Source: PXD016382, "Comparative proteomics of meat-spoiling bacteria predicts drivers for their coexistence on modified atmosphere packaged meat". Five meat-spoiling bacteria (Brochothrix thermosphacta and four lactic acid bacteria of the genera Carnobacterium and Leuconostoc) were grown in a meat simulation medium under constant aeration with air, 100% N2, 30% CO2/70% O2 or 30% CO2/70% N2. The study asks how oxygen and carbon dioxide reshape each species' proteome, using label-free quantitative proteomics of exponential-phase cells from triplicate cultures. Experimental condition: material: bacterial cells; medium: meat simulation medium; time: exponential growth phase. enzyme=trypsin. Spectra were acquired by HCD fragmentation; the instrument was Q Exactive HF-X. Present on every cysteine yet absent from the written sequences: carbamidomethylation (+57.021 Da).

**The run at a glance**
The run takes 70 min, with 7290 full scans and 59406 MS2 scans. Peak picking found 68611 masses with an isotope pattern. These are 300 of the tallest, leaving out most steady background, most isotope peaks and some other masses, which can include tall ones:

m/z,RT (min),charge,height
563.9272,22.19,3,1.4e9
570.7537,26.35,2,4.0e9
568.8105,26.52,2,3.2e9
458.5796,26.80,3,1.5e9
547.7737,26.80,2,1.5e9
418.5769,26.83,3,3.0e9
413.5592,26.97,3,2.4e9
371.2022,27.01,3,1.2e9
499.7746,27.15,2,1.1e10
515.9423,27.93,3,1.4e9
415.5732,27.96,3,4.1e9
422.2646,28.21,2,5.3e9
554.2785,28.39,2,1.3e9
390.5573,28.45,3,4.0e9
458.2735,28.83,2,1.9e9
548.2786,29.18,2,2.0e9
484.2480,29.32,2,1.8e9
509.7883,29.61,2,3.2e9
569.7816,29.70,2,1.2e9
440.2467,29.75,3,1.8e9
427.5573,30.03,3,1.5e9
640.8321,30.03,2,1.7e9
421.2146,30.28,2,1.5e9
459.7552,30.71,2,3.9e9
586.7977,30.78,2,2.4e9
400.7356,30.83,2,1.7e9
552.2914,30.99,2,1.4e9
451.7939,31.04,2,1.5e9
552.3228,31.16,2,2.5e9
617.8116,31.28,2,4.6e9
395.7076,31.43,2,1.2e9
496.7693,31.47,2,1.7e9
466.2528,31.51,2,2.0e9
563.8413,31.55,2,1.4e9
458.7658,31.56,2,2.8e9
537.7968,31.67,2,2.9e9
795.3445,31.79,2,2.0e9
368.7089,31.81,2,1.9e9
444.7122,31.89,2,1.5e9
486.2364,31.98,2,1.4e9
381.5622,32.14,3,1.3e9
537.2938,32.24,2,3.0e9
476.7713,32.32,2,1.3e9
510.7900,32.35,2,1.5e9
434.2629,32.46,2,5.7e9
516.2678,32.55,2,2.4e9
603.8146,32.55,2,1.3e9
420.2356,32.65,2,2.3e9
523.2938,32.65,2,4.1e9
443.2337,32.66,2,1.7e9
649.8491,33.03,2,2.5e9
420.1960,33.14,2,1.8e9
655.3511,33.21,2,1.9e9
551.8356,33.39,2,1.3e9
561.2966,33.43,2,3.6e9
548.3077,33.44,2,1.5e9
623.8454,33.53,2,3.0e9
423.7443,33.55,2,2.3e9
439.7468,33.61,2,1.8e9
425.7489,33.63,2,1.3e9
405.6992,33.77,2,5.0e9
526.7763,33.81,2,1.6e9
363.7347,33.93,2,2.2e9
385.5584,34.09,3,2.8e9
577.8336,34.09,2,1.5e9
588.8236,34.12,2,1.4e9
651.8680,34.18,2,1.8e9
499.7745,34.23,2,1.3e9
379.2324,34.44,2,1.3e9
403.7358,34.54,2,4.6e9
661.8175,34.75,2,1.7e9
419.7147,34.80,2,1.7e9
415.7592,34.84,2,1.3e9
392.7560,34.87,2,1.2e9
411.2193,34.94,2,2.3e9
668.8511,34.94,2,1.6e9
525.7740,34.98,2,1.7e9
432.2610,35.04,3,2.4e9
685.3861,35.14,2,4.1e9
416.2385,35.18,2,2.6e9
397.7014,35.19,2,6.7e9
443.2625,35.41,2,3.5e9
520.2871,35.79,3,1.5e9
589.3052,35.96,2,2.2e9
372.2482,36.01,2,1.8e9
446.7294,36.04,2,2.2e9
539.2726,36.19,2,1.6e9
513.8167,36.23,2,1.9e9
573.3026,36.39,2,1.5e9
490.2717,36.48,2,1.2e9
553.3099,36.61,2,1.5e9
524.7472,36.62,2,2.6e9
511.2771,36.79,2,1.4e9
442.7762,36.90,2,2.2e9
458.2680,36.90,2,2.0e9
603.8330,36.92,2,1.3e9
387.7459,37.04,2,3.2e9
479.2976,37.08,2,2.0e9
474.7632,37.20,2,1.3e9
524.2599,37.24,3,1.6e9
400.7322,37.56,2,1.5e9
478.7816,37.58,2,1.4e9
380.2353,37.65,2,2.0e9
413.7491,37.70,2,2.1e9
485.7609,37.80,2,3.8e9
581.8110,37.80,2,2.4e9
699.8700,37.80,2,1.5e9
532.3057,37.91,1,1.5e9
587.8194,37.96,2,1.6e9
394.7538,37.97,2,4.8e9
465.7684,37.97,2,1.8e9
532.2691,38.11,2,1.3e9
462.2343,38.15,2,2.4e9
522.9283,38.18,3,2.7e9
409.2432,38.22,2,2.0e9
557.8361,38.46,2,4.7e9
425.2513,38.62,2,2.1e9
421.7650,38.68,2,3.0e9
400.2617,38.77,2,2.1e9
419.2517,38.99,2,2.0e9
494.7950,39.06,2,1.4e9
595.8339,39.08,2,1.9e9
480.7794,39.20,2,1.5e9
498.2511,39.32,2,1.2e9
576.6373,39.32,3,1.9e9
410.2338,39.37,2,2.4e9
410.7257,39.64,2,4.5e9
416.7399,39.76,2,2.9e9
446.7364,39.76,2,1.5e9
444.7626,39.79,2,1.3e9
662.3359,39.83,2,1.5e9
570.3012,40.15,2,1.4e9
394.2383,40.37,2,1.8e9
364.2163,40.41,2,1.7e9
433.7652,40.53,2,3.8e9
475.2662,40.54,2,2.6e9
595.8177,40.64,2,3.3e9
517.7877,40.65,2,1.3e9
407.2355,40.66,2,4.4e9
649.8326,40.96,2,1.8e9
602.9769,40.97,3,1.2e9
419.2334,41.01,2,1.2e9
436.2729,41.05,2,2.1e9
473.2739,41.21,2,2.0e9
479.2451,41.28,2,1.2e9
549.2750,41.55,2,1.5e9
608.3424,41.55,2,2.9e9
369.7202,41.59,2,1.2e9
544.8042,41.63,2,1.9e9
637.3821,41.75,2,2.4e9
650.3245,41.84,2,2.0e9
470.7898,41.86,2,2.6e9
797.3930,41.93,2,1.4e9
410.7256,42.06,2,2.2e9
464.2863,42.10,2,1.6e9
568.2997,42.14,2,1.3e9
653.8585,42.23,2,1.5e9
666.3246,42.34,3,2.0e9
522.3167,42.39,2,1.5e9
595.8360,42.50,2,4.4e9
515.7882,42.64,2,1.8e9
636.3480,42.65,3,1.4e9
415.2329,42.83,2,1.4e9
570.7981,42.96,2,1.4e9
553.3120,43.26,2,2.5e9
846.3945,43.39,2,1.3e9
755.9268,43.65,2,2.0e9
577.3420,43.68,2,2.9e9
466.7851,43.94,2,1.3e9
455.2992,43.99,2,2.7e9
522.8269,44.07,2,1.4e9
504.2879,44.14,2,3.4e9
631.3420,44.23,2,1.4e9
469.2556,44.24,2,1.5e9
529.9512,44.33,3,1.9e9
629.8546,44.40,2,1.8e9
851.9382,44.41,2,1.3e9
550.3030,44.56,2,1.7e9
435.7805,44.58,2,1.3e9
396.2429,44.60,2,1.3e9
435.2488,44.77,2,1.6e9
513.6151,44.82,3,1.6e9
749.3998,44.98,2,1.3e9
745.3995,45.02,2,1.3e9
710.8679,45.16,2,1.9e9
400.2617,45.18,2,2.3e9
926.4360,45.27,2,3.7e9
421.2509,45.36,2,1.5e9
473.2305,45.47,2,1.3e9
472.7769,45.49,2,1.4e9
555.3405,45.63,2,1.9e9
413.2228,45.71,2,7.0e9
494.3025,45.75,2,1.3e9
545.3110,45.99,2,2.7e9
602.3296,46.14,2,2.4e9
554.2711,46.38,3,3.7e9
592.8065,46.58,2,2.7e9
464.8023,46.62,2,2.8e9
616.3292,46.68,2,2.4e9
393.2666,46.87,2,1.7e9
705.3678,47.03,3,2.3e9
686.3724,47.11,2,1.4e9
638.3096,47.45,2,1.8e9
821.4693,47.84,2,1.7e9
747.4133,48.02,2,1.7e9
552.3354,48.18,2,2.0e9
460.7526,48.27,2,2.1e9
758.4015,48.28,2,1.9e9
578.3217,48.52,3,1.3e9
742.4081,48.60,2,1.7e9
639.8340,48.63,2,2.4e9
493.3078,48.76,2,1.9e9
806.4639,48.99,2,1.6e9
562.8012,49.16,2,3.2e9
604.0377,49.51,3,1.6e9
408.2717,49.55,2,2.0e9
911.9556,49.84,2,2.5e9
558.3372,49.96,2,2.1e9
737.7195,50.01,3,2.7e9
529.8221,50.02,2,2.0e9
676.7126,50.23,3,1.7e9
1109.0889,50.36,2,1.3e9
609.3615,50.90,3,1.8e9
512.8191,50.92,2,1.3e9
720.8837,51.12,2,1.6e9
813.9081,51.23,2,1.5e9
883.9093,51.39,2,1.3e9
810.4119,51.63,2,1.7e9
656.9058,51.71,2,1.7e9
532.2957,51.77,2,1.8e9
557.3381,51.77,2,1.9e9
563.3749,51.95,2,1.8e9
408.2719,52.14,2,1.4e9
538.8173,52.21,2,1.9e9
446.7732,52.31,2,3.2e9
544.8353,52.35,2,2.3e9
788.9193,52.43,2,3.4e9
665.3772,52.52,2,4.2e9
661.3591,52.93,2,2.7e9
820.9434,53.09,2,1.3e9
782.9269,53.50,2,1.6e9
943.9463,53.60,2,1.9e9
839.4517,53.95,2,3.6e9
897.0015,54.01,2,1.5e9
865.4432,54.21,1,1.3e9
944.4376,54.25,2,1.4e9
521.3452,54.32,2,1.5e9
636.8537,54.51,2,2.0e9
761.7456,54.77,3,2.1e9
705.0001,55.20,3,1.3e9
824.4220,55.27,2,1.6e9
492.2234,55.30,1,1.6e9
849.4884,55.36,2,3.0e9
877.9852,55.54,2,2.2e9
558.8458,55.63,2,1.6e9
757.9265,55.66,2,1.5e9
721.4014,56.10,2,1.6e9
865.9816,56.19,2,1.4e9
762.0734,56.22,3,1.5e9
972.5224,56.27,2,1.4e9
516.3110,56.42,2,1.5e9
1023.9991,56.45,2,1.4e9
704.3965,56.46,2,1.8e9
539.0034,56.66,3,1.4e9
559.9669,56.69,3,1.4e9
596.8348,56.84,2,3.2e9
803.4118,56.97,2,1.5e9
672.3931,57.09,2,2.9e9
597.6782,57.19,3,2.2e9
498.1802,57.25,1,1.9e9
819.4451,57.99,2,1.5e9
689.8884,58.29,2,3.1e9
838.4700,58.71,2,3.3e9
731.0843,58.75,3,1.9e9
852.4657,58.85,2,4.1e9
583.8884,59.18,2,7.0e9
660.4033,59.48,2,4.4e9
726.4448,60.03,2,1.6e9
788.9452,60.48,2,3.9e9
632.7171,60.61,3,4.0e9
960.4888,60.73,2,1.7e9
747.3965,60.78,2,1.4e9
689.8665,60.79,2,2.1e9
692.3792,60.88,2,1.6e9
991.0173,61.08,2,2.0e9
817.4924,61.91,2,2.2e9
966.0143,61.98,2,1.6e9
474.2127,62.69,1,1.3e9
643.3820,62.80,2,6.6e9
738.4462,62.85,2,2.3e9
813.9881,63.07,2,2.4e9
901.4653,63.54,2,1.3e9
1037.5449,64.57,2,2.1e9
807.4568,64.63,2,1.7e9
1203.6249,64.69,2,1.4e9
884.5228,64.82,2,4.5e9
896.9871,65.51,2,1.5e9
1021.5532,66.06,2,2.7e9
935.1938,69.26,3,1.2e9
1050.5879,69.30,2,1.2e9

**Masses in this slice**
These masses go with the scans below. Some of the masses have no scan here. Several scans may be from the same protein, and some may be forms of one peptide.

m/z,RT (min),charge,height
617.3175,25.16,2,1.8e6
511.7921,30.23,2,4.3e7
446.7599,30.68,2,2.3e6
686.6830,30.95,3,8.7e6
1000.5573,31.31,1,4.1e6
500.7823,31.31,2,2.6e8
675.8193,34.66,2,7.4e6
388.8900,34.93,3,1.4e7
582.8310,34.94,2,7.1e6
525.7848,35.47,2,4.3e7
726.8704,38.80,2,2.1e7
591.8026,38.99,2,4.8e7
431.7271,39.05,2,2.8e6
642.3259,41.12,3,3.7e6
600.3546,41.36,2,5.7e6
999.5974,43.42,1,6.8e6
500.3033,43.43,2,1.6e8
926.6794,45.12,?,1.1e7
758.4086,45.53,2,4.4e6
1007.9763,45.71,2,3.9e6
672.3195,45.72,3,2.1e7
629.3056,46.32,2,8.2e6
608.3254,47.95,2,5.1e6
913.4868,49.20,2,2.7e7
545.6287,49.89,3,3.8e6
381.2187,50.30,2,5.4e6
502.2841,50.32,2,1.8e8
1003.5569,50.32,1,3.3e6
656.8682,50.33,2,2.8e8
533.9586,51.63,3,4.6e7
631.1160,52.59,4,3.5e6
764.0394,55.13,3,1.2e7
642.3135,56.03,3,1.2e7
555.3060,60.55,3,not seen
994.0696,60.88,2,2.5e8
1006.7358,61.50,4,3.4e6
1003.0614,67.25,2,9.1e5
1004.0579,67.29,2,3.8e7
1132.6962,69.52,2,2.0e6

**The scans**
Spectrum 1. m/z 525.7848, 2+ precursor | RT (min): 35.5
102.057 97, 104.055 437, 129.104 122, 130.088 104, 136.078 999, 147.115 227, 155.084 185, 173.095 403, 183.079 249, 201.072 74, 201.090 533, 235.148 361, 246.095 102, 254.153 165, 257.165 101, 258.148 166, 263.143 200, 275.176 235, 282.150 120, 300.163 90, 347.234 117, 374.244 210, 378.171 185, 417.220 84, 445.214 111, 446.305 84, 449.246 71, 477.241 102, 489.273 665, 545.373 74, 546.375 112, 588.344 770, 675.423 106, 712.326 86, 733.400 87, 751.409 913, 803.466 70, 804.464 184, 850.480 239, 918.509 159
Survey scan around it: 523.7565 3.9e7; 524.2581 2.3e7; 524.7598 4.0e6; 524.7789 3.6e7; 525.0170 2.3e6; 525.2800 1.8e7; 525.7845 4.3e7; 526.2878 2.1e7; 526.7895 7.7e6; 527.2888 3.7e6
Fragment assignments: 102.06 a1, 129.10 y1-H2O, 130.09 y1-NH3, 136.08 imm. Y, 147.12 y1, 173.10 a2, 183.08 b2-H2O, 201.09 b2, 235.15 internal-VY-CO, 257.17 y2-H2O, 258.15 y2-NH3, 263.14 internal-VY, 275.18 y2, 282.15 b3-H2O, 300.16 b3, 374.24 y3, 378.17 internal-YVD, 445.21 b4-H2O, 477.24 internal-VYVD, 489.27 y4, 588.34 y5, 733.40 y6-H2O, 751.41 y6, 850.48 y7
Shortlist:
1) EAVYVDVQK, 0.99
Protein: ABC transporter substrate-binding protein (CNY62_11230, A0A1D2KW31)
Further peaks fit a co-eluting peptide: MNEEVVTVK (2+, m/z 524.78): 246.10 b2, 347.23 y3, 446.31 y4, 545.37 y5, 803.47 y7

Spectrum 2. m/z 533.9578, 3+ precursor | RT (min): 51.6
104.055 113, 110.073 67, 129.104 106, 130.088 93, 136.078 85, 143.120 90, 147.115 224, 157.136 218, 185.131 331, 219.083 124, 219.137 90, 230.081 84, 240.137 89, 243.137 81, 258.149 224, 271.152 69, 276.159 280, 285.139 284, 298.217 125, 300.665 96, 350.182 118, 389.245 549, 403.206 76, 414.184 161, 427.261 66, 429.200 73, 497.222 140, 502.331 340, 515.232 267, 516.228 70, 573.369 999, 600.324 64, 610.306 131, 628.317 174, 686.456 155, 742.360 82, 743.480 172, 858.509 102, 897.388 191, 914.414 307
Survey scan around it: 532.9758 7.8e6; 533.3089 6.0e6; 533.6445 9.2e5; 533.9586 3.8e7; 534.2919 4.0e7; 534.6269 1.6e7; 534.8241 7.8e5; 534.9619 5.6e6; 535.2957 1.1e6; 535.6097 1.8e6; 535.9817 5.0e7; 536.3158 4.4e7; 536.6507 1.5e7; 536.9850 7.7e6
Fragment assignments: 110.07 imm. H, 129.10 y1-H2O, 130.09 y1-NH3, 147.12 y1, 157.14 internal-LA-CO, 185.13 internal-LA, 230.08 internal-ND, 243.14 internal-LE, 258.15 y2-H2O, 276.16 y2, 285.14 b2, 298.22 internal-LAI, 389.25 y3, 414.18 b3, 427.26 internal-AILE, 429.20 b7++, 497.22 b4-H2O, 502.33 y4, 515.23 b4, 573.37 y5, 600.32 a5, 610.31 b5-H2O, 628.32 b5, 686.46 y6, 742.36 b6, 743.48 y7, 858.51 y8, 897.39 b8-NH3, 914.41 b8
Shortlist:
1) FHETLNDGLAILEK, 0.99
Protein: Alanine--tRNA ligase (alaS, A0A1D2KAI1)

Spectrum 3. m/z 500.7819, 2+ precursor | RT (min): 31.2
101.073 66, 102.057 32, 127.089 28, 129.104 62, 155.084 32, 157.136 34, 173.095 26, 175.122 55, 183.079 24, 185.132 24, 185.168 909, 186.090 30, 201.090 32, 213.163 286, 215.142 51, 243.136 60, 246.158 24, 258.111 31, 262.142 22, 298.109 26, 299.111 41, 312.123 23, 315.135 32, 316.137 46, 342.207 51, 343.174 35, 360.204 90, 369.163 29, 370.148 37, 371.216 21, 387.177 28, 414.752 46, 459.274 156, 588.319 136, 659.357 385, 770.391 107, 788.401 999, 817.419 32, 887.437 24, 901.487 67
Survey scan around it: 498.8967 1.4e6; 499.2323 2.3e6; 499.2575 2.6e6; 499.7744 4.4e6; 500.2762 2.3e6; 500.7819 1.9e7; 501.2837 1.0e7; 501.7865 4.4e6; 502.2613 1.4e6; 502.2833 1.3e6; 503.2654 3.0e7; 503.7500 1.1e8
Fragment assignments: 102.06 imm. E, 173.10 internal-EA-CO, 175.12 y1, 183.08 internal-EA-H2O, 185.17 a2, 186.09 internal-NA, 201.09 internal-EA, 213.16 b2, 215.14 internal-IE-CO, 243.14 internal-IE, 246.16 y2, 342.21 b3, 343.17 y3-NH3, 360.20 y3, 459.27 y4, 588.32 y5, 659.36 y6, 770.39 y7-H2O, 788.40 y7, 901.49 y8
Shortlist:
1) VIEAEVNAR, 0.99
Protein: Alanine--tRNA ligase (alaS, A0A1D2KAI1)

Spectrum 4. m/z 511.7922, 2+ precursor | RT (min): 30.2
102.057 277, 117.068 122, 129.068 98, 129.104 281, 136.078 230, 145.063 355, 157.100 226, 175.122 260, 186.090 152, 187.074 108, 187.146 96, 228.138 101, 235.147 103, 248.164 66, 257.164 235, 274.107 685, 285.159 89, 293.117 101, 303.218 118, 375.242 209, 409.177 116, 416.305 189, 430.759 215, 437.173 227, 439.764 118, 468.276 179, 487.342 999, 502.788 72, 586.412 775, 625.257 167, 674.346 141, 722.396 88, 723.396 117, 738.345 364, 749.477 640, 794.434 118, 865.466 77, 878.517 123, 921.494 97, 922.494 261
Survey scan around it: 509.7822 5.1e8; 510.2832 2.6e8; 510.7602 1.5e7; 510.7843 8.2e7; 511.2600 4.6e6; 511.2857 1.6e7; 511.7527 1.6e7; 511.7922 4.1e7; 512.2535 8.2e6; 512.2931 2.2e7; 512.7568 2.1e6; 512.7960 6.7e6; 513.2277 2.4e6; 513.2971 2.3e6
Fragment assignments: 102.06 imm. E, 117.07 a2, 136.08 imm. Y, 145.06 b2, 175.12 y1, 187.07 internal-GE, 274.11 b3, 293.12 internal-EY, 303.22 y2, 375.24 y6++, 409.18 a4, 416.31 y3, 430.76 y7-H2O++, 437.17 b4, 439.76 y7++, 468.28 y8++, 487.34 y4, 502.79 parent-H2O++, 586.41 y5, 749.48 y6, 878.52 y7
Shortlist:
1) SGEYVALKR, 0.99
Protein: ABC transporter substrate-binding protein (CNY62_11230, A0A1D2KW31)
Further peaks fit a co-eluting peptide: AGGVLDM[Oxidation]DTK (2+, m/z 511.75): 129.07 b2, 186.09 b3, 248.16 y2, 285.16 b4, 625.26 y5, 738.35 y6

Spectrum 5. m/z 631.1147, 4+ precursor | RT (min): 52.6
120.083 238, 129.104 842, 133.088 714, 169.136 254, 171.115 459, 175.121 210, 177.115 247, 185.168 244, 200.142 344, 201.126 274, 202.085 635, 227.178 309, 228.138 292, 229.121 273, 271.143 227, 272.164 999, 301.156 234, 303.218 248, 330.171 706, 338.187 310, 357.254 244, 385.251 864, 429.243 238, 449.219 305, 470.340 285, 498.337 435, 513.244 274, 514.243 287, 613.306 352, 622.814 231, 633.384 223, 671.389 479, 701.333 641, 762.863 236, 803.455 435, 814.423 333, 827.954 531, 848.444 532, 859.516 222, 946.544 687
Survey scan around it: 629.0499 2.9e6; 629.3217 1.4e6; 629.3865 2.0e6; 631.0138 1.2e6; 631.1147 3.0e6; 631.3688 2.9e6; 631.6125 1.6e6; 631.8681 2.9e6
Fragment assignments: 129.10 y1-H2O, 171.12 b2, 303.22 y2, 671.39 y12++, 803.46 y22+++, 827.95 y15++, 859.52 y7, 946.54 y8
Shortlist:
1) IGVNLELKPTDPNALSNITLDRK, 0.90
Protein: ABC transporter substrate-binding protein (CNY62_11230, A0A1D2KW31)

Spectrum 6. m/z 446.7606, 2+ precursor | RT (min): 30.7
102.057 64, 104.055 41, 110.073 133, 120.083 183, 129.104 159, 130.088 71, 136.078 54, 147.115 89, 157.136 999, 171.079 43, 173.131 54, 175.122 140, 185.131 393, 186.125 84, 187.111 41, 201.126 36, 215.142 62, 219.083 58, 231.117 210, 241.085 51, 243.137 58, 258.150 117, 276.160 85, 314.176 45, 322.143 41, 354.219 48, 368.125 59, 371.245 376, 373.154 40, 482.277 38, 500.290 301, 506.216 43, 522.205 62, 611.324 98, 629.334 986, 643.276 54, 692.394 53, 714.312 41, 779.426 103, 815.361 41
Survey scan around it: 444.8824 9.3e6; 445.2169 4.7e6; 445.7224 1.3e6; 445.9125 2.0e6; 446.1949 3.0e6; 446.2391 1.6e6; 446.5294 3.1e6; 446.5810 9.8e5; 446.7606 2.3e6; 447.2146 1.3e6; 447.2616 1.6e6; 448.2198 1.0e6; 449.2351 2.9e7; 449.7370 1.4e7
Fragment assignments: 130.09 y1-NH3, 147.12 y1, 173.13 a2, 201.13 b2, 692.39 y6, 779.43 y7
Shortlist:
1) LSETITTK, 0.90
Protein: Putative LPXTG-motif cell wall anchor domain-containing protein (BTBSAS_50089, A0A2X0SCA9)

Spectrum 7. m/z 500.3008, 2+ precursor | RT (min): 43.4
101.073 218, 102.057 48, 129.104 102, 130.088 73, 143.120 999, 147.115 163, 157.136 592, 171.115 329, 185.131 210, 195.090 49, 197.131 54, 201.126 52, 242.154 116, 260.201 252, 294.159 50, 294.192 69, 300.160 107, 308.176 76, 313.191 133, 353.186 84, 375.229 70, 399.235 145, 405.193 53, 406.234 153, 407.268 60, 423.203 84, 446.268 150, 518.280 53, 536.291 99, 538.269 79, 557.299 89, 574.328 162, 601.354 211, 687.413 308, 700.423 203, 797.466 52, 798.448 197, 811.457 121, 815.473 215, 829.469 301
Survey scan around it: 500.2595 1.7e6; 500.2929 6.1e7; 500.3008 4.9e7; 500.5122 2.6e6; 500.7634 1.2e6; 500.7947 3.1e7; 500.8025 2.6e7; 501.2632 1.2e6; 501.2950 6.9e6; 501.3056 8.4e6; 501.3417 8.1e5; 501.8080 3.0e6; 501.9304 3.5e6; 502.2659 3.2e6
Fragment assignments: 101.07 imm. Q, 129.10 y1-H2O, 130.09 y1-NH3, 147.12 y1, 157.14 a2, 185.13 b2, 242.15 internal-LQ, 260.20 y2, 313.19 b3, 375.23 y3, 399.24 y7-H2O++, 446.27 y4, 557.30 y5-NH3, 574.33 y5, 687.41 y6, 797.47 y7-H2O, 798.45 y7-NH3, 815.47 y7
Shortlist:
1) ALQLQADLK, 0.99
Protein: Alanine--tRNA ligase (alaS, A0A1D2KAI1)
Further peaks fit a co-eluting peptide: GIEVGHIFK (2+, m/z 500.29): 171.12 b2, 300.16 b3, 407.27 y3, 601.35 y5, 700.42 y6, 829.47 y7

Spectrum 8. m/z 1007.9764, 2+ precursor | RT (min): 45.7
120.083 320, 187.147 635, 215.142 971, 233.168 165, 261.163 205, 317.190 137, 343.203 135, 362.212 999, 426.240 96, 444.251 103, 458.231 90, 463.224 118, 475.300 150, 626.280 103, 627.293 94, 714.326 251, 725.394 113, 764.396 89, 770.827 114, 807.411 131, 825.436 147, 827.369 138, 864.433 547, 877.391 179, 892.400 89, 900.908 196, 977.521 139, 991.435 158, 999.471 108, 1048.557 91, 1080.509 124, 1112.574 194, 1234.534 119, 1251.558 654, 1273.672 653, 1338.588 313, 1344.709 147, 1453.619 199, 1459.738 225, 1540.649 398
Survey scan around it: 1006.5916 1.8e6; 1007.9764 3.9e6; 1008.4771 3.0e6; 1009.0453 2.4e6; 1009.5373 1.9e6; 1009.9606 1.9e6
Fragment assignments: 120.08 imm. F, 187.15 a2, 215.14 b2, 233.17 internal-LF-CO, 261.16 internal-LF, 362.21 b3, 463.22 internal-FLSD, 475.30 b4, 626.28 y10++, 627.29 y5, 714.33 y6, 764.40 b7, 770.83 y13++, 827.37 y14++, 877.39 y7, 892.40 y15-NH3++, 900.91 y15++, 991.44 y8, 1234.53 y10-NH3, 1251.56 y10, 1338.59 y11, 1453.62 y12, 1540.65 y13
Shortlist:
1) TLFLSDSPYNYSNNHDK, 0.99
Protein: ABC transporter substrate-binding protein (CNY62_11230, A0A1D2KW31)

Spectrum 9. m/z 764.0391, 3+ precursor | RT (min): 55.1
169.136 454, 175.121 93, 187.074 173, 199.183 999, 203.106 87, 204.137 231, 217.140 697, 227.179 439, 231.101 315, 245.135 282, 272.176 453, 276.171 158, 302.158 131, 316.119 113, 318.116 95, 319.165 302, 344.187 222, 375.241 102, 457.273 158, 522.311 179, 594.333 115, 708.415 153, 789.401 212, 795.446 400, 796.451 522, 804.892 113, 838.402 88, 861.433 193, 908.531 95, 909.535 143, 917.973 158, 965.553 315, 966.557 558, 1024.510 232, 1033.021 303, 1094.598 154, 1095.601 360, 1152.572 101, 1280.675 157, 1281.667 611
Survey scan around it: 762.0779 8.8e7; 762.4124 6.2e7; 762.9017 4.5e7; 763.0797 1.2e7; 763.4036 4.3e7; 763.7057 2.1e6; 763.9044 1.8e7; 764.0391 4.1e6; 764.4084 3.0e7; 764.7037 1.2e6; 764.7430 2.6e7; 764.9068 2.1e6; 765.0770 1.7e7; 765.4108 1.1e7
Fragment assignments: no assignments
Shortlist: unknown

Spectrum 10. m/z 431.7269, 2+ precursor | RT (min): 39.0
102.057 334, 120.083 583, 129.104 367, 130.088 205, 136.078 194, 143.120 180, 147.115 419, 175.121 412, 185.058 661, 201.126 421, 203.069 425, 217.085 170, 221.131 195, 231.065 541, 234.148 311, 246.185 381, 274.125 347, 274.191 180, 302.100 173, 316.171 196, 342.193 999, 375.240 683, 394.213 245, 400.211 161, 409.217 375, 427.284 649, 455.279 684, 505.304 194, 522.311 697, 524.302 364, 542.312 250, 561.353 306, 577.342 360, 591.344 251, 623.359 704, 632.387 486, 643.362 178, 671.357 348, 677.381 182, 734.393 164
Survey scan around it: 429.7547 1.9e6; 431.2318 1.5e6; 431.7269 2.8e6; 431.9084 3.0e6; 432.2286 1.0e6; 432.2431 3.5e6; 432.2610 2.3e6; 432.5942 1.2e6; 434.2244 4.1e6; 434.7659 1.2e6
Fragment assignments: 129.10 y1-H2O, 130.09 y1-NH3, 147.12 y1, 203.07 a2, 231.07 b2, 246.19 y2, 302.10 b3, 561.35 y5, 632.39 y6
Shortlist:
1) DDAMAIVK, 0.95
Protein: ATP-dependent DNA helicase RecG (recG, A0A2X0SE01)

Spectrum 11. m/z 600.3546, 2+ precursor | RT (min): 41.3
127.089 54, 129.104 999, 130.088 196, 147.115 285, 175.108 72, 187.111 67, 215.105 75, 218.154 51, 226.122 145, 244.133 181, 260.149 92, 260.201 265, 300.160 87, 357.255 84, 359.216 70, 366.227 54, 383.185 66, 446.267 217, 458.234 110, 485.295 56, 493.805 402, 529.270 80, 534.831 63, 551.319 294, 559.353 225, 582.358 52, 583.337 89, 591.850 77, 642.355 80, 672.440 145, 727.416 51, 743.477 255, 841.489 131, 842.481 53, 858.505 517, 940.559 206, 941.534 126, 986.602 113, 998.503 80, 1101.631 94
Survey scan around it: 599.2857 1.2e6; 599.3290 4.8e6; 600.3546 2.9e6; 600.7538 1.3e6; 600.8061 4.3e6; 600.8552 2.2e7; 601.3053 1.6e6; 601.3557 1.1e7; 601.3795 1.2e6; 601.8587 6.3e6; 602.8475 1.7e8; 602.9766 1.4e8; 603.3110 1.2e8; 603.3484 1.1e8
Fragment assignments: 129.10 y1-H2O, 130.09 y1-NH3, 147.12 y1, 260.15 b2, 260.20 y2, 300.16 internal-DLA, 357.26 y3, 359.22 b3, 534.83 y10++, 841.49 y8, 940.56 y9
Shortlist:
1) MKVDLANAPIK, 0.99
Protein: ATP-dependent DNA helicase RecG (recG, A0A2X0SE01)
Further peaks fit a co-eluting peptide: VDKDAIIGEIK (2+, m/z 600.85): 215.11 b2, 446.27 y4, 458.23 b4, 529.27 b5, 559.35 y5, 642.36 b6, 672.44 y6, 743.48 y7, 858.51 y8, 986.60 y9, 1101.63 y10

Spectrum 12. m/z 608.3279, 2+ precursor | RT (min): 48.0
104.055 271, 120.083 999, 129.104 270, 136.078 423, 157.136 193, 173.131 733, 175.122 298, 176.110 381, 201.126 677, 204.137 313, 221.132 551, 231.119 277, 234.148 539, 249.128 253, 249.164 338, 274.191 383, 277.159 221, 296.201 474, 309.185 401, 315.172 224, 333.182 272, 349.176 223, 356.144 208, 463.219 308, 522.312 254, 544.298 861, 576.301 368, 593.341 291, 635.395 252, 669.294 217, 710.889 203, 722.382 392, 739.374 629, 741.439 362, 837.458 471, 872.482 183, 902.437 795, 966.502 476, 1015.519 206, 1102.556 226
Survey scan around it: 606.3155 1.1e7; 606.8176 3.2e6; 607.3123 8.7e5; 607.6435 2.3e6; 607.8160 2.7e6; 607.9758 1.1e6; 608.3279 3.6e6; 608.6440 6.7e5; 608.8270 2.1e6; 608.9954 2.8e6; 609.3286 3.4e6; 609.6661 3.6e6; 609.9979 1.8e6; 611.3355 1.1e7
Fragment assignments: 129.10 y1-H2O, 136.08 imm. Y, 173.13 a2, 201.13 b2, 234.15 y2, 296.20 b3-H2O, 349.18 y3, 463.22 y4, 576.30 y5, 739.37 y6, 902.44 y7, 1015.52 y8, 1102.56 y9
Shortlist:
1) LSIYYLNN[Deamidated]SK, 0.98
Protein: ABC transporter substrate-binding protein (CNY62_11230, A0A1D2KW31)

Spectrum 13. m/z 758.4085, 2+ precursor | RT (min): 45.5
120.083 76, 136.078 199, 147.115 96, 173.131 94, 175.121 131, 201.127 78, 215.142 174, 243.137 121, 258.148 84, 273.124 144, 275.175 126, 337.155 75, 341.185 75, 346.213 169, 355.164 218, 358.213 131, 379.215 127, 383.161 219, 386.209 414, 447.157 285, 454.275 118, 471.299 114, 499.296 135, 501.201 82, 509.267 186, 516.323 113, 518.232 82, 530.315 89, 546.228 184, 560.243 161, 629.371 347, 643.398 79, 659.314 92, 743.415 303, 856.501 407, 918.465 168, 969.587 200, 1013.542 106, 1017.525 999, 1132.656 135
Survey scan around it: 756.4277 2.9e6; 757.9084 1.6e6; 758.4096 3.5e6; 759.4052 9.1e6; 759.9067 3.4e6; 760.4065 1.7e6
Fragment assignments: 120.08 imm. F, 175.12 y1, 215.14 b2, 273.12 internal-TGN, 358.21 a4, 379.22 y3, 386.21 b4, 471.30 a5, 499.30 b5, 509.27 y9++, 1017.53 y9
Shortlist:
1) ITGNIPQQAVDFGR, 0.90
Protein: Putative LPXTG-motif cell wall anchor domain-containing protein (BTBSAS_50089, A0A2X0SCA9)

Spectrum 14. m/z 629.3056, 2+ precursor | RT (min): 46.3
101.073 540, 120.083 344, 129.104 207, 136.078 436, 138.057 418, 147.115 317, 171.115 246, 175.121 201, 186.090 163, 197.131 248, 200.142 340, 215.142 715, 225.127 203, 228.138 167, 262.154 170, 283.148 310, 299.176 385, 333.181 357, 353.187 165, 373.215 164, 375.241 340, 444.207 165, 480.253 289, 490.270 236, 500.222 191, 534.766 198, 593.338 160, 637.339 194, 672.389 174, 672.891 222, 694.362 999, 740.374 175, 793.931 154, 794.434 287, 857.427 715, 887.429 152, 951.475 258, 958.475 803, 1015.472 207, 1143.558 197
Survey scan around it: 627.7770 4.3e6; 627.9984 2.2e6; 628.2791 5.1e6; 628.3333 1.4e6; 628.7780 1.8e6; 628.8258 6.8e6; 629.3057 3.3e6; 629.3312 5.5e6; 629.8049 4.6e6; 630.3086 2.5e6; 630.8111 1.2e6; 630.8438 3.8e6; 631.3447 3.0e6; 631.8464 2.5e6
Fragment assignments: 120.08 imm. F, 129.10 y1-H2O, 147.12 y1, 215.14 a2, 225.13 b2-H2O, 333.18 y3, 353.19 b4-H2O, 444.21 y7++, 480.25 y4, 500.22 b5-H2O, 593.34 y5, 740.37 y6, 951.48 y9-CH4SO, 1015.47 y9
Shortlist:
1) ELGAM[Oxidation]M[Oxidation]LFGEK, 0.99
Protein: Alanine--tRNA ligase (alaS, A0A1D2KAI1)

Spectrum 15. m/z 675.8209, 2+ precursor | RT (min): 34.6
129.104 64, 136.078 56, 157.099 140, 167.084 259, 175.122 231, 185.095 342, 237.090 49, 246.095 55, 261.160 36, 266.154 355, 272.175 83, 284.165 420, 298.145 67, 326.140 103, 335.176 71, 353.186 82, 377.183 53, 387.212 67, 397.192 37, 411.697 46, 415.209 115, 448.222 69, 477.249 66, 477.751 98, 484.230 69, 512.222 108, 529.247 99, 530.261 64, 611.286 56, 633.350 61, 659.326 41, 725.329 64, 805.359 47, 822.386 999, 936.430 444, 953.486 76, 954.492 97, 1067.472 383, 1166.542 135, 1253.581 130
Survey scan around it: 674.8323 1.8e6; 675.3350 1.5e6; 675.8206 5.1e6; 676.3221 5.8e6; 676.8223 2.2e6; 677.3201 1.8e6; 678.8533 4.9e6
Fragment assignments: 136.08 imm. Y, 157.10 a2, 167.08 b2-H2O, 175.12 y1, 185.10 b2, 246.10 internal-MN, 266.15 b3-H2O, 284.17 b3, 377.18 y3, 387.21 a4, 397.19 b4-H2O, 411.70 y7++, 415.21 b4, 448.22 y4, 512.22 b5-NH3, 529.25 b5, 611.29 y5, 725.33 y6, 805.36 y7-NH3, 822.39 y7, 936.43 y8, 1067.47 y9, 1166.54 y10, 1253.58 y11
Shortlist:
1) PSVMNPNYASDR, 0.99
Protein: ABC transporter substrate-binding protein (CNY62_11230, A0A1D2KW31)

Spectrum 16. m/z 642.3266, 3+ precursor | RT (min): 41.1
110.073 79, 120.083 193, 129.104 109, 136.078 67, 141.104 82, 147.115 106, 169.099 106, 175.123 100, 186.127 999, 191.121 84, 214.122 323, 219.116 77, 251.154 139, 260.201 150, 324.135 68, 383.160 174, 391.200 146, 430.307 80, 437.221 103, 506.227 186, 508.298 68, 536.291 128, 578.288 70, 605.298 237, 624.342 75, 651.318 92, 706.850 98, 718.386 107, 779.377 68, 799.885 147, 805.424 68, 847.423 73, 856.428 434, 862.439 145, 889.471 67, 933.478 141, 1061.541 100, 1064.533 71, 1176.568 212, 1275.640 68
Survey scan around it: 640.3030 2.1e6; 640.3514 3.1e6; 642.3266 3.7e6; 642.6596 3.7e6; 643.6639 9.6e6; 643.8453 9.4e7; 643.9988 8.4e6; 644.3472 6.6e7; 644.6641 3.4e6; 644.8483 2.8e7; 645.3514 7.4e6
Fragment assignments: 110.07 imm. H, 175.12 y1, 186.13 a2, 214.12 b2, 324.14 internal-GEH, 391.20 y3, 437.22 internal-LGEH, 506.23 y4, 605.30 y5, 706.85 y13++, 718.39 y6, 799.89 y15++, 805.42 y7, 847.42 y16-H2O++, 856.43 y16++, 862.44 y8, 933.48 y9, 1061.54 y10, 1176.57 y11, 1275.64 y12
Shortlist:
1) NVLGEHVN[Deamidated]QAGSLVDSER, 0.95
Protein: Alanine--tRNA ligase (alaS, A0A1D2KAI1)

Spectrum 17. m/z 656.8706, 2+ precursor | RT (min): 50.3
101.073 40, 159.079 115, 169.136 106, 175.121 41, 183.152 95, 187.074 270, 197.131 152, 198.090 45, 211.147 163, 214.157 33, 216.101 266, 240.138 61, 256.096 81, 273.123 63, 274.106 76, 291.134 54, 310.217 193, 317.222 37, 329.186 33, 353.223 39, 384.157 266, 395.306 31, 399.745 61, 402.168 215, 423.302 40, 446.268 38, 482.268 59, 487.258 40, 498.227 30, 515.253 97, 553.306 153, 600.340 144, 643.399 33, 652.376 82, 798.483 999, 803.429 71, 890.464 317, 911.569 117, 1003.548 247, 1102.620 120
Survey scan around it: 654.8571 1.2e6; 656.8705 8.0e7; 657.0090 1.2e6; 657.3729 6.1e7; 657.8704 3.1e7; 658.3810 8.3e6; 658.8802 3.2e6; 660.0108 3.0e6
Fragment assignments: 101.07 imm. Q, 159.08 a2, 187.07 b2, 198.09 internal-SQ-H2O, 216.10 internal-SQ, 240.14 internal-PAA, 256.10 b3-H2O, 274.11 b3, 317.22 y3, 329.19 internal-SQI, 353.22 internal-IPAA, 384.16 b4-H2O, 399.75 y8++, 402.17 b4, 446.27 y4, 482.27 internal-PAALE, 487.26 a5, 498.23 b5-NH3, 515.25 b5, 553.31 internal-PAALEA, 798.48 y8, 911.57 y9
Shortlist:
1) DASQIPAALEAVK, 0.99
Protein: Alanine--tRNA ligase (alaS, A0A1D2KAI1)
Further peaks fit a co-eluting peptide: LPVISCNGALIR (2+, m/z 656.89): 175.12 y1, 211.15 b2, 310.22 b3, 423.30 b4, 643.40 y6, 803.43 y7, 890.46 y8, 1003.55 y9, 1102.62 y10

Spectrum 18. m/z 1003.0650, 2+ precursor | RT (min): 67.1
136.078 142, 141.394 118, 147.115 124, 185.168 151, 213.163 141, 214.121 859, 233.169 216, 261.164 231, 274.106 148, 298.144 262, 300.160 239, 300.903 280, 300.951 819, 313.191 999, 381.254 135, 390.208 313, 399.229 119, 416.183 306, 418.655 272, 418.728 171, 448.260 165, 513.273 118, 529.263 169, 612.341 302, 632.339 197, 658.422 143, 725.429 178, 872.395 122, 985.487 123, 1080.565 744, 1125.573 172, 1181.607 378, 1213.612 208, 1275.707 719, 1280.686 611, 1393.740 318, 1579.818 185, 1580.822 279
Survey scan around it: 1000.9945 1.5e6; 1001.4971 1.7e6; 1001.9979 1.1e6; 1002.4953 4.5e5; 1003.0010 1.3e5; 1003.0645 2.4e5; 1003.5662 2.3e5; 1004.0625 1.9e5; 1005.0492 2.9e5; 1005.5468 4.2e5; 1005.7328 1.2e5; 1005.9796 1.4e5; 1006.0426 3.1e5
Fragment assignments: 136.08 imm. Y, 147.12 y1, 185.17 internal-VI-CO, 213.16 internal-VI, 214.12 b2, 300.16 internal-IGE, 313.19 b3, 399.23 internal-VIGE, 448.26 y4, 612.34 b6, 632.34 y12-NH3++, 725.43 b7, 1080.57 y10, 1181.61 y11, 1280.69 y12, 1579.82 y15, 1580.82 y15 iso1
Shortlist:
1) VNVIGEIVTPAMVAYFGPK, 0.98
Protein: ATP-dependent DNA helicase RecG (recG, A0A2X0SE01)

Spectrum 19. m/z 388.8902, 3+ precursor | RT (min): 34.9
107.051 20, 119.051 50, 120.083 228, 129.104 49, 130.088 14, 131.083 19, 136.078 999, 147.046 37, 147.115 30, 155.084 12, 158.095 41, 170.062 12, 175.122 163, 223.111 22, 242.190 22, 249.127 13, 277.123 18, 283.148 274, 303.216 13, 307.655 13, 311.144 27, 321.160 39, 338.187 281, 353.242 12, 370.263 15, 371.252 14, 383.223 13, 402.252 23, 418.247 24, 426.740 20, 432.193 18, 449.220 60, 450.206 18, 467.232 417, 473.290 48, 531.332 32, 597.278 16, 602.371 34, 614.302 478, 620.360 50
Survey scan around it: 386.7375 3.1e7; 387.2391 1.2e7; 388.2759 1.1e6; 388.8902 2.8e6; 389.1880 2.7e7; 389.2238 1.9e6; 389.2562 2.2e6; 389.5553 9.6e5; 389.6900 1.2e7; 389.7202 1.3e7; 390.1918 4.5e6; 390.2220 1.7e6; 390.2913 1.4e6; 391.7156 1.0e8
Fragment assignments: 129.10 y1-H2O, 130.09 y1-NH3, 136.08 imm. Y, 147.12 y1, 303.22 y2, 383.22 y6++, 418.25 y3, 426.74 y7++, 531.33 y4, 602.37 y5
Shortlist:
1) QALSYALDRK, 0.99
Protein: ABC transporter substrate-binding protein (CNY62_11230, A0A1D2KW31)

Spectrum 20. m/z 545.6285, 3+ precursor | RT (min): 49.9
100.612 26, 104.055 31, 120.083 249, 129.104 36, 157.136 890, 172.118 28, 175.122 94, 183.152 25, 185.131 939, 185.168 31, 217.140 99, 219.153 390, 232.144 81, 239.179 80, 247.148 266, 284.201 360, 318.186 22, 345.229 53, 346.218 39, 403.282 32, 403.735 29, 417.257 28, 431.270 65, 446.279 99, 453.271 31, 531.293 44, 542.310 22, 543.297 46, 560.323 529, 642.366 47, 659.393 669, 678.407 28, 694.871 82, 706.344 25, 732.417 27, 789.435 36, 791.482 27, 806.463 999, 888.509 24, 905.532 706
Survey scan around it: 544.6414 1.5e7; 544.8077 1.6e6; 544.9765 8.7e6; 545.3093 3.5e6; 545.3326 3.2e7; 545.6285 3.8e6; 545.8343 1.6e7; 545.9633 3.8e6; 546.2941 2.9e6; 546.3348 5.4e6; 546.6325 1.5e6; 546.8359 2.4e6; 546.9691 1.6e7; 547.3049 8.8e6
Fragment assignments: 104.06 imm. M, 120.08 imm. F, 175.12 y1, 219.15 a2, 247.15 b2, 694.87 y11++, 791.48 y6
Shortlist:
1) FVSMQNHLNLLYR, 0.90
Protein: Aldo/keto reductase (CNY62_11920, A0A1D2KZR4)

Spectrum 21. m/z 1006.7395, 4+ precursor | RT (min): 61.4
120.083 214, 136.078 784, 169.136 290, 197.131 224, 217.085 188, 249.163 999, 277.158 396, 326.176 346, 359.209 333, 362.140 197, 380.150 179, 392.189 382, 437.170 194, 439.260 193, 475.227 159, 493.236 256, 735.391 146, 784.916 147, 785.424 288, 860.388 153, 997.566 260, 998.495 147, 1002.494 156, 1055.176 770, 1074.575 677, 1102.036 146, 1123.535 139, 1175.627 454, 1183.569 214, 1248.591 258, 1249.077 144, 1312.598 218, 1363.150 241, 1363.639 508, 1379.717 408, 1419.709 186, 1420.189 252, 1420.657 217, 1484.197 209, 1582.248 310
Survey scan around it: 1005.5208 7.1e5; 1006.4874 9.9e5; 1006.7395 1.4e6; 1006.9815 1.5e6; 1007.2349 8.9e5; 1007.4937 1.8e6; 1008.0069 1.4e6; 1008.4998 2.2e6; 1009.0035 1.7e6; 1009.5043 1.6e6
Fragment assignments: 120.08 imm. F, 136.08 imm. Y, 169.14 internal-PV-CO, 197.13 internal-PV, 217.09 internal-DT, 249.16 a2, 277.16 b2, 326.18 internal-PVE, 362.14 internal-YDT-H2O, 380.15 internal-YDT, 392.19 b3, 437.17 internal-DTYG, 439.26 internal-PVEL, 475.23 b4-H2O, 493.24 b4, 860.39 b7, 1055.18 y27+++, 1102.04 y19++, 1183.57 y20++, 1312.60 y22++, 1363.15 y23++, 1484.20 y25++, 1582.25 y27++
Shortlist:
1) LYDTYGFPVELTEEYAEDQGLKVDHEAFEIEMNK with an M+1 precursor, 0.60
2) other, 0.40
Protein: Alanine--tRNA ligase (alaS, A0A1D2KAI1), if the peptide is right

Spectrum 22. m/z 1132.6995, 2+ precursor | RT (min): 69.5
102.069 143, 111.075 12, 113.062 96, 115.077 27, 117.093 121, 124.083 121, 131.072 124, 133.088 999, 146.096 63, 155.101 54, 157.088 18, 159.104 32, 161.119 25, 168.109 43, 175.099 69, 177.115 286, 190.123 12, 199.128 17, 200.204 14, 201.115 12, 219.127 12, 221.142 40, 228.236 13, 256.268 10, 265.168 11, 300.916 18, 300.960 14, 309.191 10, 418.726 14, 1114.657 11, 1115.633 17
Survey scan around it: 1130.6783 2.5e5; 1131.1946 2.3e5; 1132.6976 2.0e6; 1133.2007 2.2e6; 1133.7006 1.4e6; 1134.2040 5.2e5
Fragment assignments: no assignments
Shortlist: unidentified

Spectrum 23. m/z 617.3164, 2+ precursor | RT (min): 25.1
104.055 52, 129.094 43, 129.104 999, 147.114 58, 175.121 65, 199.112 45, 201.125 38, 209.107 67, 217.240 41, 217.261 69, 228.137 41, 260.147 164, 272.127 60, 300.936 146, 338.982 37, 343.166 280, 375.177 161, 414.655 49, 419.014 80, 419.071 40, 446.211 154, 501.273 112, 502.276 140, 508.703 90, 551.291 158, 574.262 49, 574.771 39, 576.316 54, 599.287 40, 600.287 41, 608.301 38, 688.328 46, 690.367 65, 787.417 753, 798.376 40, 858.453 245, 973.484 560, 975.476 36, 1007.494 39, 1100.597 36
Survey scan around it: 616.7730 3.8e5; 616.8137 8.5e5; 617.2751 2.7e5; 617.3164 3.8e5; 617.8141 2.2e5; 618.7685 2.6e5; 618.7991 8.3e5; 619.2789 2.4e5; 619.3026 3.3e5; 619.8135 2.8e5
Fragment assignments: 104.06 imm. M, 175.12 y1, 201.13 internal-LS, 228.14 internal-GGL, 260.15 b2, 375.18 b3, 446.21 b4, 551.29 y11++, 576.32 y6, 608.30 parent-NH3++, 690.37 y7, 787.42 y8, 858.45 y9, 973.48 y10
Shortlist:
1) MKDAPNSGGLSR with an M+1 precursor, 0.99
Protein: Aldo/keto reductase (CNY62_11920, A0A1D2KZR4)

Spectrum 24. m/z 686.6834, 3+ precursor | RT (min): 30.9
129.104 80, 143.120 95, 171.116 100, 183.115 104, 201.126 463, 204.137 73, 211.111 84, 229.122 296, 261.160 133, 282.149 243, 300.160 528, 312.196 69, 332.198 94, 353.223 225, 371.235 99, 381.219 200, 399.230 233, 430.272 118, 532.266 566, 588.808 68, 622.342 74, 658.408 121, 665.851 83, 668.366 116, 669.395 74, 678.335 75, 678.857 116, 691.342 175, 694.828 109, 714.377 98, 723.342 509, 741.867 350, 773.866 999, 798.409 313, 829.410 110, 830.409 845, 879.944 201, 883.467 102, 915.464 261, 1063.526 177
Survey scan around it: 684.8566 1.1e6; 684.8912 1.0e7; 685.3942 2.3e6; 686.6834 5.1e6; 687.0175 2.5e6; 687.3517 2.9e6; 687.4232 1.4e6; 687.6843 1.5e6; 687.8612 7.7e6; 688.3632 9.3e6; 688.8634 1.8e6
Fragment assignments: 129.10 y1-H2O, 143.12 internal-VA-CO, 171.12 internal-VA, 201.13 a2, 204.14 y2, 211.11 b2-H2O, 229.12 b2, 261.16 y3, 282.15 b3-H2O, 300.16 b3, 332.20 y4, 371.24 a4, 381.22 b4-H2O, 399.23 b4, 678.34 y7, 691.34 y16-CH4SO++, 694.83 y15++, 723.34 y16++, 741.87 y17-CH4SO++, 773.87 y17++, 798.41 y18-CH4SO++, 830.41 y18++, 879.94 y19++, 883.47 y20-CH4SO++, 915.46 y20++
Shortlist:
1) EVAVITGGNGGGRPDM[Oxidation]AQAGGK, 0.90
Protein: Alanine--tRNA ligase (alaS, A0A1D2KAI1)

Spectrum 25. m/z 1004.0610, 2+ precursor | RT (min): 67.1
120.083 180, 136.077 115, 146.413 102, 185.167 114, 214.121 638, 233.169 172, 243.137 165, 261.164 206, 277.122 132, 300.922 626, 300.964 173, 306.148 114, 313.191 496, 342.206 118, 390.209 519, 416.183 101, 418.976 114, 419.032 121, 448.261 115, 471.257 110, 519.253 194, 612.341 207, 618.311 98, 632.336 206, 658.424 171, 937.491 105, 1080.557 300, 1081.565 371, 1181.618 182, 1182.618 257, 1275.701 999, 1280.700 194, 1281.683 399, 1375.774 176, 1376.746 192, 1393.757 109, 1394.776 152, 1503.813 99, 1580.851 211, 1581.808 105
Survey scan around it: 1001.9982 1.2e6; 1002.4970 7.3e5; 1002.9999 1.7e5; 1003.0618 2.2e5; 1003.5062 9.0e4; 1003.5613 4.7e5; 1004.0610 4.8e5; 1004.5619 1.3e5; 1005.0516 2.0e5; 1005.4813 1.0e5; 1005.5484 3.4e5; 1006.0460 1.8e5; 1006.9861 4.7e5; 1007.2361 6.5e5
Fragment assignments: 120.08 imm. F, 136.08 imm. Y, 214.12 b2, 313.19 b3, 342.21 internal-EIV, 448.26 y4, 612.34 b6, 632.34 y12-NH3++, 1080.56 y10, 1081.57 y10 iso1, 1181.62 y11, 1182.62 y11 iso1, 1280.70 y12, 1375.77 y13-H2O, 1376.75 y13-NH3, 1393.76 y13, 1394.78 b14
Shortlist:
1) VNVIGEIVTPAMVAYFGPK with an M+2 precursor, 0.90
Protein: ATP-dependent DNA helicase RecG (recG, A0A2X0SE01)

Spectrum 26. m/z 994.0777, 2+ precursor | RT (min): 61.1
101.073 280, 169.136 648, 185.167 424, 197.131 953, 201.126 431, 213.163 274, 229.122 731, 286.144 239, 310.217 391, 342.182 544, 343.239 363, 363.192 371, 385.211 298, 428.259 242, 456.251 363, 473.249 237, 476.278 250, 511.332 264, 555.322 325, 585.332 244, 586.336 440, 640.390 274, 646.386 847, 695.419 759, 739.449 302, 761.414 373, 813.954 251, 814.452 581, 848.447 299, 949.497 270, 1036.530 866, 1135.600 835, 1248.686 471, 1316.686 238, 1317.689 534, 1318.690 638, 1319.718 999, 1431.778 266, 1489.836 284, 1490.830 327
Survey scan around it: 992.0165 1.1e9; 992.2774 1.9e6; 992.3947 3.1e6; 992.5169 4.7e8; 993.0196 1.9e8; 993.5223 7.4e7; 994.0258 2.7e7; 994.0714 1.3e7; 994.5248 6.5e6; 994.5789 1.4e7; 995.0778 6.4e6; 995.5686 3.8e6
Fragment assignments: no assignments
Shortlist: unknown

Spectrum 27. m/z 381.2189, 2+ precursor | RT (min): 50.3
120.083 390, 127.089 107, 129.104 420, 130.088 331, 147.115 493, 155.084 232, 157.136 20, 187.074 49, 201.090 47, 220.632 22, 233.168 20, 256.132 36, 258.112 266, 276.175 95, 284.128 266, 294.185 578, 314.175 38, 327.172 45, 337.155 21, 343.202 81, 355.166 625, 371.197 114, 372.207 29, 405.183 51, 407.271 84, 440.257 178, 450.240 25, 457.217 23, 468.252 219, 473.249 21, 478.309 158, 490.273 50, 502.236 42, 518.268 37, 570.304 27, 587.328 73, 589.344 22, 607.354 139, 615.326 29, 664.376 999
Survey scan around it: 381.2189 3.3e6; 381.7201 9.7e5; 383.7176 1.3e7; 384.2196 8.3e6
Fragment assignments: 120.08 imm. F, 127.09 a2, 129.10 y1-H2O, 130.09 y1-NH3, 147.12 y1, 155.08 b2, 187.07 internal-GE, 201.09 internal-EA, 256.13 a3, 258.11 internal-GEA, 276.18 y2-H2O, 284.13 b3, 294.19 y2, 314.18 internal-EAI, 327.17 a4, 337.16 b4-H2O, 355.17 b4, 371.20 internal-GEAI, 407.27 y3, 440.26 a5, 450.24 b5-H2O, 468.25 b5, 478.31 y4, 587.33 a6, 589.34 y5-H2O, 607.35 y5, 615.33 b6, 664.38 y6
Shortlist:
1) PGEAIFK, 0.99
Protein: Alanine--tRNA ligase (alaS, A0A1D2KAI1)

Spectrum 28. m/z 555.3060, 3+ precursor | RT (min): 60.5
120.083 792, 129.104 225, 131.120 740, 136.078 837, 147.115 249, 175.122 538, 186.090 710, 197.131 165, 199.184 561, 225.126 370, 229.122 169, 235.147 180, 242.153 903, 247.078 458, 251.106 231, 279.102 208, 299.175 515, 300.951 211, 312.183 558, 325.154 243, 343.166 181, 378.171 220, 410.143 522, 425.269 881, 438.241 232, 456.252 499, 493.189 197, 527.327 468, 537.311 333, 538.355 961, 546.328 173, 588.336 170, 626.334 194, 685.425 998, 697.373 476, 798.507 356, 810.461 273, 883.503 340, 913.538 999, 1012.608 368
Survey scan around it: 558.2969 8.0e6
Fragment assignments: 120.08 imm. F, 136.08 imm. Y, 175.12 y1, 225.13 b2-NH3, 229.12 internal-DL, 242.15 b2, 247.08 internal-MD, 251.11 internal-DY-CO, 279.10 internal-DY, 312.18 y2, 378.17 internal-DYV, 410.14 internal-MDY, 425.27 y3, 538.36 y4, 588.34 y9++, 685.43 y5, 798.51 y6, 913.54 y7, 1012.61 y8
Shortlist:
1) LQMDYVDLFIIHR with an M+1 precursor, 0.99
Protein: Aldo/keto reductase (CNY62_11920, A0A1D2KZR4)

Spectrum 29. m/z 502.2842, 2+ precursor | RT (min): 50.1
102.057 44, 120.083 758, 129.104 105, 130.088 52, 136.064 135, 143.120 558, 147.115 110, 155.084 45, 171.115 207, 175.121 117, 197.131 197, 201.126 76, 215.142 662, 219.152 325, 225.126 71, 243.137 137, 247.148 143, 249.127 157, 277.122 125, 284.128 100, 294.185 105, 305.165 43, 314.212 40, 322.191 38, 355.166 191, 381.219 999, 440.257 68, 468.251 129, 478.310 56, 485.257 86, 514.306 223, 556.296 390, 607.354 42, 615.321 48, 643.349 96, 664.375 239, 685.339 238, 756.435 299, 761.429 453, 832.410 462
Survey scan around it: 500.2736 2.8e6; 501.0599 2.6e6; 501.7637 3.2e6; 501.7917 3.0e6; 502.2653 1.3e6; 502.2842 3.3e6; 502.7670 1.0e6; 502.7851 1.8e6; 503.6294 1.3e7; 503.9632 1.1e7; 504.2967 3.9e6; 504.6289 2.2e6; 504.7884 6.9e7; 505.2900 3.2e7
Relative to scan 27, this peptide measures about 242.13 Da heavier. The two peak together, so the shorter may have broken off the longer in the ion source. Recurring here: scan 27's y1, y2, y4, y5 and y6.
Fragment assignments: 102.06 a1, 120.08 imm. F, 129.10 y1-H2O, 130.09 y1-NH3, 147.12 y1, 155.08 internal-PG, 215.14 a2, 225.13 b2-H2O, 243.14 b2, 284.13 internal-PGE, 294.19 y2, 355.17 internal-PGEA, 381.22 y7++, 468.25 internal-PGEAI, 478.31 y4, 607.35 y5, 615.32 internal-PGEAIF, 664.38 y6, 761.43 y7
Shortlist:
1) ELPGEAIFK, 0.99
Protein: Alanine--tRNA ligase (alaS, A0A1D2KAI1)
Further peaks fit a co-eluting peptide: AVFEAYFR (2+, m/z 501.76): 171.12 b2, 175.12 y1, 322.19 y2, 485.26 y3, 556.30 y4, 685.34 y5, 832.41 y6

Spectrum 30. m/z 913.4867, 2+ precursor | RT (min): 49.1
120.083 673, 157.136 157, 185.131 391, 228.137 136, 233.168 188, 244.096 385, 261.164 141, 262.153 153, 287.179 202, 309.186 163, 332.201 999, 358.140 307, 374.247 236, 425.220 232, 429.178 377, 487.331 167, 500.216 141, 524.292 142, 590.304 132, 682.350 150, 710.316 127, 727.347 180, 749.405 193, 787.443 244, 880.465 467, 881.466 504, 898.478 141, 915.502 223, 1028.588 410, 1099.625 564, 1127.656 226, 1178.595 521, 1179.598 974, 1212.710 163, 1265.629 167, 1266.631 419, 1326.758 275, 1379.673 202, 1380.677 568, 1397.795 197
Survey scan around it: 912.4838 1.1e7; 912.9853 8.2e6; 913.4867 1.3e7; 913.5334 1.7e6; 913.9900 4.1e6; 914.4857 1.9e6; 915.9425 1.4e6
Fragment assignments: 244.10 b2, 358.14 b3, 374.25 y3, 429.18 b4, 487.33 y4, 500.22 b5, 710.32 b7-NH3, 727.35 b7, 787.44 y7, 898.48 y8-NH3, 915.50 y8, 1028.59 y9, 1099.63 y10, 1212.71 y11, 1326.76 y12, 1397.80 y13
Shortlist:
1) DQNAANLALQNGEINLK, 0.99
Protein: ABC transporter substrate-binding protein (CNY62_11230, A0A1D2KW31)
Further peaks fit a co-eluting peptide: ALFINSPSNPTGTVYSR (2+, m/z 912.49): 185.13 b2, 262.15 y2, 332.20 b3, 425.22 y3, 524.29 y4, 880.47 y8, 1178.60 y11, 1265.63 y12, 1379.67 y13

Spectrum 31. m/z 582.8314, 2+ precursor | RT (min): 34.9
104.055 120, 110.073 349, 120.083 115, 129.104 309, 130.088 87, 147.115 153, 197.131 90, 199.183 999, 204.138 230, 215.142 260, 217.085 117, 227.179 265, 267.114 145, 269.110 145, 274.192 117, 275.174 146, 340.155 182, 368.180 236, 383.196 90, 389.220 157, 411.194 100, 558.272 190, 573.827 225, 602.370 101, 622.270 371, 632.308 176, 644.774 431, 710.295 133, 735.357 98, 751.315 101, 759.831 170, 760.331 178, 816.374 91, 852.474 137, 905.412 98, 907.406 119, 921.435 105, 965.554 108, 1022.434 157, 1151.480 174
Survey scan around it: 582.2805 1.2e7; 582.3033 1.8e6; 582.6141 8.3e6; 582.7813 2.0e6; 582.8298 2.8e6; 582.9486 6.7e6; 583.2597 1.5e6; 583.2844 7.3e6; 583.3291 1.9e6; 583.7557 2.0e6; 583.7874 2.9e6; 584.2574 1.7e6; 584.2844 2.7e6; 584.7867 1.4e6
Fragment assignments: 130.09 y1-NH3, 147.12 y1, 383.20 b4-NH3, 573.83 parent-H2O++, 602.37 y5, 852.47 y7, 965.55 y8
Shortlist:
1) QALSYALDRK, 0.90
Protein: ABC transporter substrate-binding protein (CNY62_11230, A0A1D2KW31)

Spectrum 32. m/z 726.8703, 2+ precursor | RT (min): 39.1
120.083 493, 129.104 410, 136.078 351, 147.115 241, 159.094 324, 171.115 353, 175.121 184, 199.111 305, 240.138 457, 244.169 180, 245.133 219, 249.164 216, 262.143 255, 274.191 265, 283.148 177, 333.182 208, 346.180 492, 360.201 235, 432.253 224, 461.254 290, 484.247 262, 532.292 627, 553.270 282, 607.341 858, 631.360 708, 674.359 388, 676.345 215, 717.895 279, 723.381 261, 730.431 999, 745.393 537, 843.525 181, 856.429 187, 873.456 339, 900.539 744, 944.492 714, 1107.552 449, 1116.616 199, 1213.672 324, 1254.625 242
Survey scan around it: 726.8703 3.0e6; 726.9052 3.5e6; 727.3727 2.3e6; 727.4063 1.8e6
Fragment assignments: 120.08 imm. F, 129.10 y1-H2O, 136.08 imm. Y, 147.12 y1, 171.12 a2, 199.11 b2, 245.13 internal-PF, 262.14 y2, 333.18 y3, 346.18 b3, 432.25 y4, 674.36 y7, 676.35 y13++, 745.39 y8, 856.43 y9-NH3, 873.46 y9, 944.49 y10, 1107.55 y11, 1254.63 y12
Shortlist:
1) TPFYAQAGGQVADK, 0.99
Protein: Alanine--tRNA ligase (alaS, A0A1D2KAI1)

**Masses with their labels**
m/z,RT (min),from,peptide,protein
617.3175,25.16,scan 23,MKDAPNSGGLSR with an M+1 precursor,Aldo/keto reductase (A0A1D2KZR4)
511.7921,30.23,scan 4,SGEYVALKR,ABC transporter substrate-binding protein (A0A1D2KW31)
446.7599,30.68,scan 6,LSETITTK,Putative LPXTG-motif cell wall anchor domain-containing protein (A0A2X0SCA9)
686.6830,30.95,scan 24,EVAVITGGNGGGRPDM[Oxidation]AQAGGK,alaS
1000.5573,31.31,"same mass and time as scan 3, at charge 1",VIEAEVNAR,alaS
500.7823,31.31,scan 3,VIEAEVNAR,alaS
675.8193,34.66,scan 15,PSVMNPNYASDR,ABC transporter substrate-binding protein (A0A1D2KW31)
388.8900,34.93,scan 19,QALSYALDRK,ABC transporter substrate-binding protein (A0A1D2KW31)
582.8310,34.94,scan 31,QALSYALDRK,ABC transporter substrate-binding protein (A0A1D2KW31)
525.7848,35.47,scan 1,EAVYVDVQK,ABC transporter substrate-binding protein (A0A1D2KW31)
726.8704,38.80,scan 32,TPFYAQAGGQVADK,alaS
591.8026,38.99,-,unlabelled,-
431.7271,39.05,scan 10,DDAMAIVK,recG
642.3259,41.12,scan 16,NVLGEHVN[Deamidated]QAGSLVDSER,alaS
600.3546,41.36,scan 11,MKVDLANAPIK,recG
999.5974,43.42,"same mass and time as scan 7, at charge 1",ALQLQADLK,alaS
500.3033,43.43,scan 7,ALQLQADLK,alaS
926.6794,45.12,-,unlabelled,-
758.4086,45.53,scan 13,ITGNIPQQAVDFGR,Putative LPXTG-motif cell wall anchor domain-containing protein (A0A2X0SCA9)
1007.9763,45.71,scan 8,TLFLSDSPYNYSNNHDK,ABC transporter substrate-binding protein (A0A1D2KW31)
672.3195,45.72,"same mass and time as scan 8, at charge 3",TLFLSDSPYNYSNNHDK,ABC transporter substrate-binding protein (A0A1D2KW31)
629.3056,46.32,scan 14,ELGAM[Oxidation]M[Oxidation]LFGEK,alaS
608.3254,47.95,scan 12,LSIYYLNN[Deamidated]SK,ABC transporter substrate-binding protein (A0A1D2KW31)
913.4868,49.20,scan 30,DQNAANLALQNGEINLK,ABC transporter substrate-binding protein (A0A1D2KW31)
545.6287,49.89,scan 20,FVSMQNHLNLLYR,Aldo/keto reductase (A0A1D2KZR4)
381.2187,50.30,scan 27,PGEAIFK,alaS
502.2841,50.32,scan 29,ELPGEAIFK,alaS
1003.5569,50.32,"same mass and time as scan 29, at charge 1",ELPGEAIFK,alaS
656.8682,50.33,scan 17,DASQIPAALEAVK,alaS
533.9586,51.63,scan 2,FHETLNDGLAILEK,alaS
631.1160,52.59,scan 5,IGVNLELKPTDPNALSNITLDRK,ABC transporter substrate-binding protein (A0A1D2KW31)
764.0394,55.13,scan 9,unlabelled,-
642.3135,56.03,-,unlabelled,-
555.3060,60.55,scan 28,LQMDYVDLFIIHR with an M+1 precursor,Aldo/keto reductase (A0A1D2KZR4)
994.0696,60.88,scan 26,unlabelled,-
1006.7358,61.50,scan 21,LYDTYGFPVELTEEYAEDQGLKVDHEAFEIEMNK with an M+1 precursor (uncertain),"alaS, if the peptide is right"
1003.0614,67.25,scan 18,VNVIGEIVTPAMVAYFGPK,recG
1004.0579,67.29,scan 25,VNVIGEIVTPAMVAYFGPK with an M+2 precursor,recG
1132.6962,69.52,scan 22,unlabelled,-

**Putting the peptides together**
- Scans 1, 4, 5, 8, 12, 15, 19, 30 and 31: 8 peptides of ABC transporter substrate-binding protein (CNY62_11230, A0A1D2KW31). These scans cover residues 50-61, 209-217, 238-254, 299-308, 364-373, 389-411, 433-449 and 468-476 of its 524 residues.
- Scans 2, 3, 7, 14, 16, 17, 24, 27, 29 and 32: 10 peptides of Alanine--tRNA ligase (alaS, A0A1D2KAI1). These scans cover residues 365-378, 390-398, 501-514, 582-599, 617-625, 644-654, 738-746 and 842-876 of its 881 residues. Scan 21 may belong here too.
- Scans 6 and 13: 2 peptides of Putative LPXTG-motif cell wall anchor domain-containing protein (BTBSAS_50089, A0A2X0SCA9). These scans cover residues 752-759 and 786-799 of its 1123 residues.
- Scans 10, 11, 18 and 25: 3 peptides of ATP-dependent DNA helicase RecG (recG, A0A2X0SE01). These scans cover residues 1-11, 60-78 and 651-658 of its 686 residues.
- Scans 20, 23 and 28: 3 peptides of Aldo/keto reductase (CNY62_11920, A0A1D2KZR4). These scans cover residues 93-104, 118-130 and 181-193 of its 326 residues.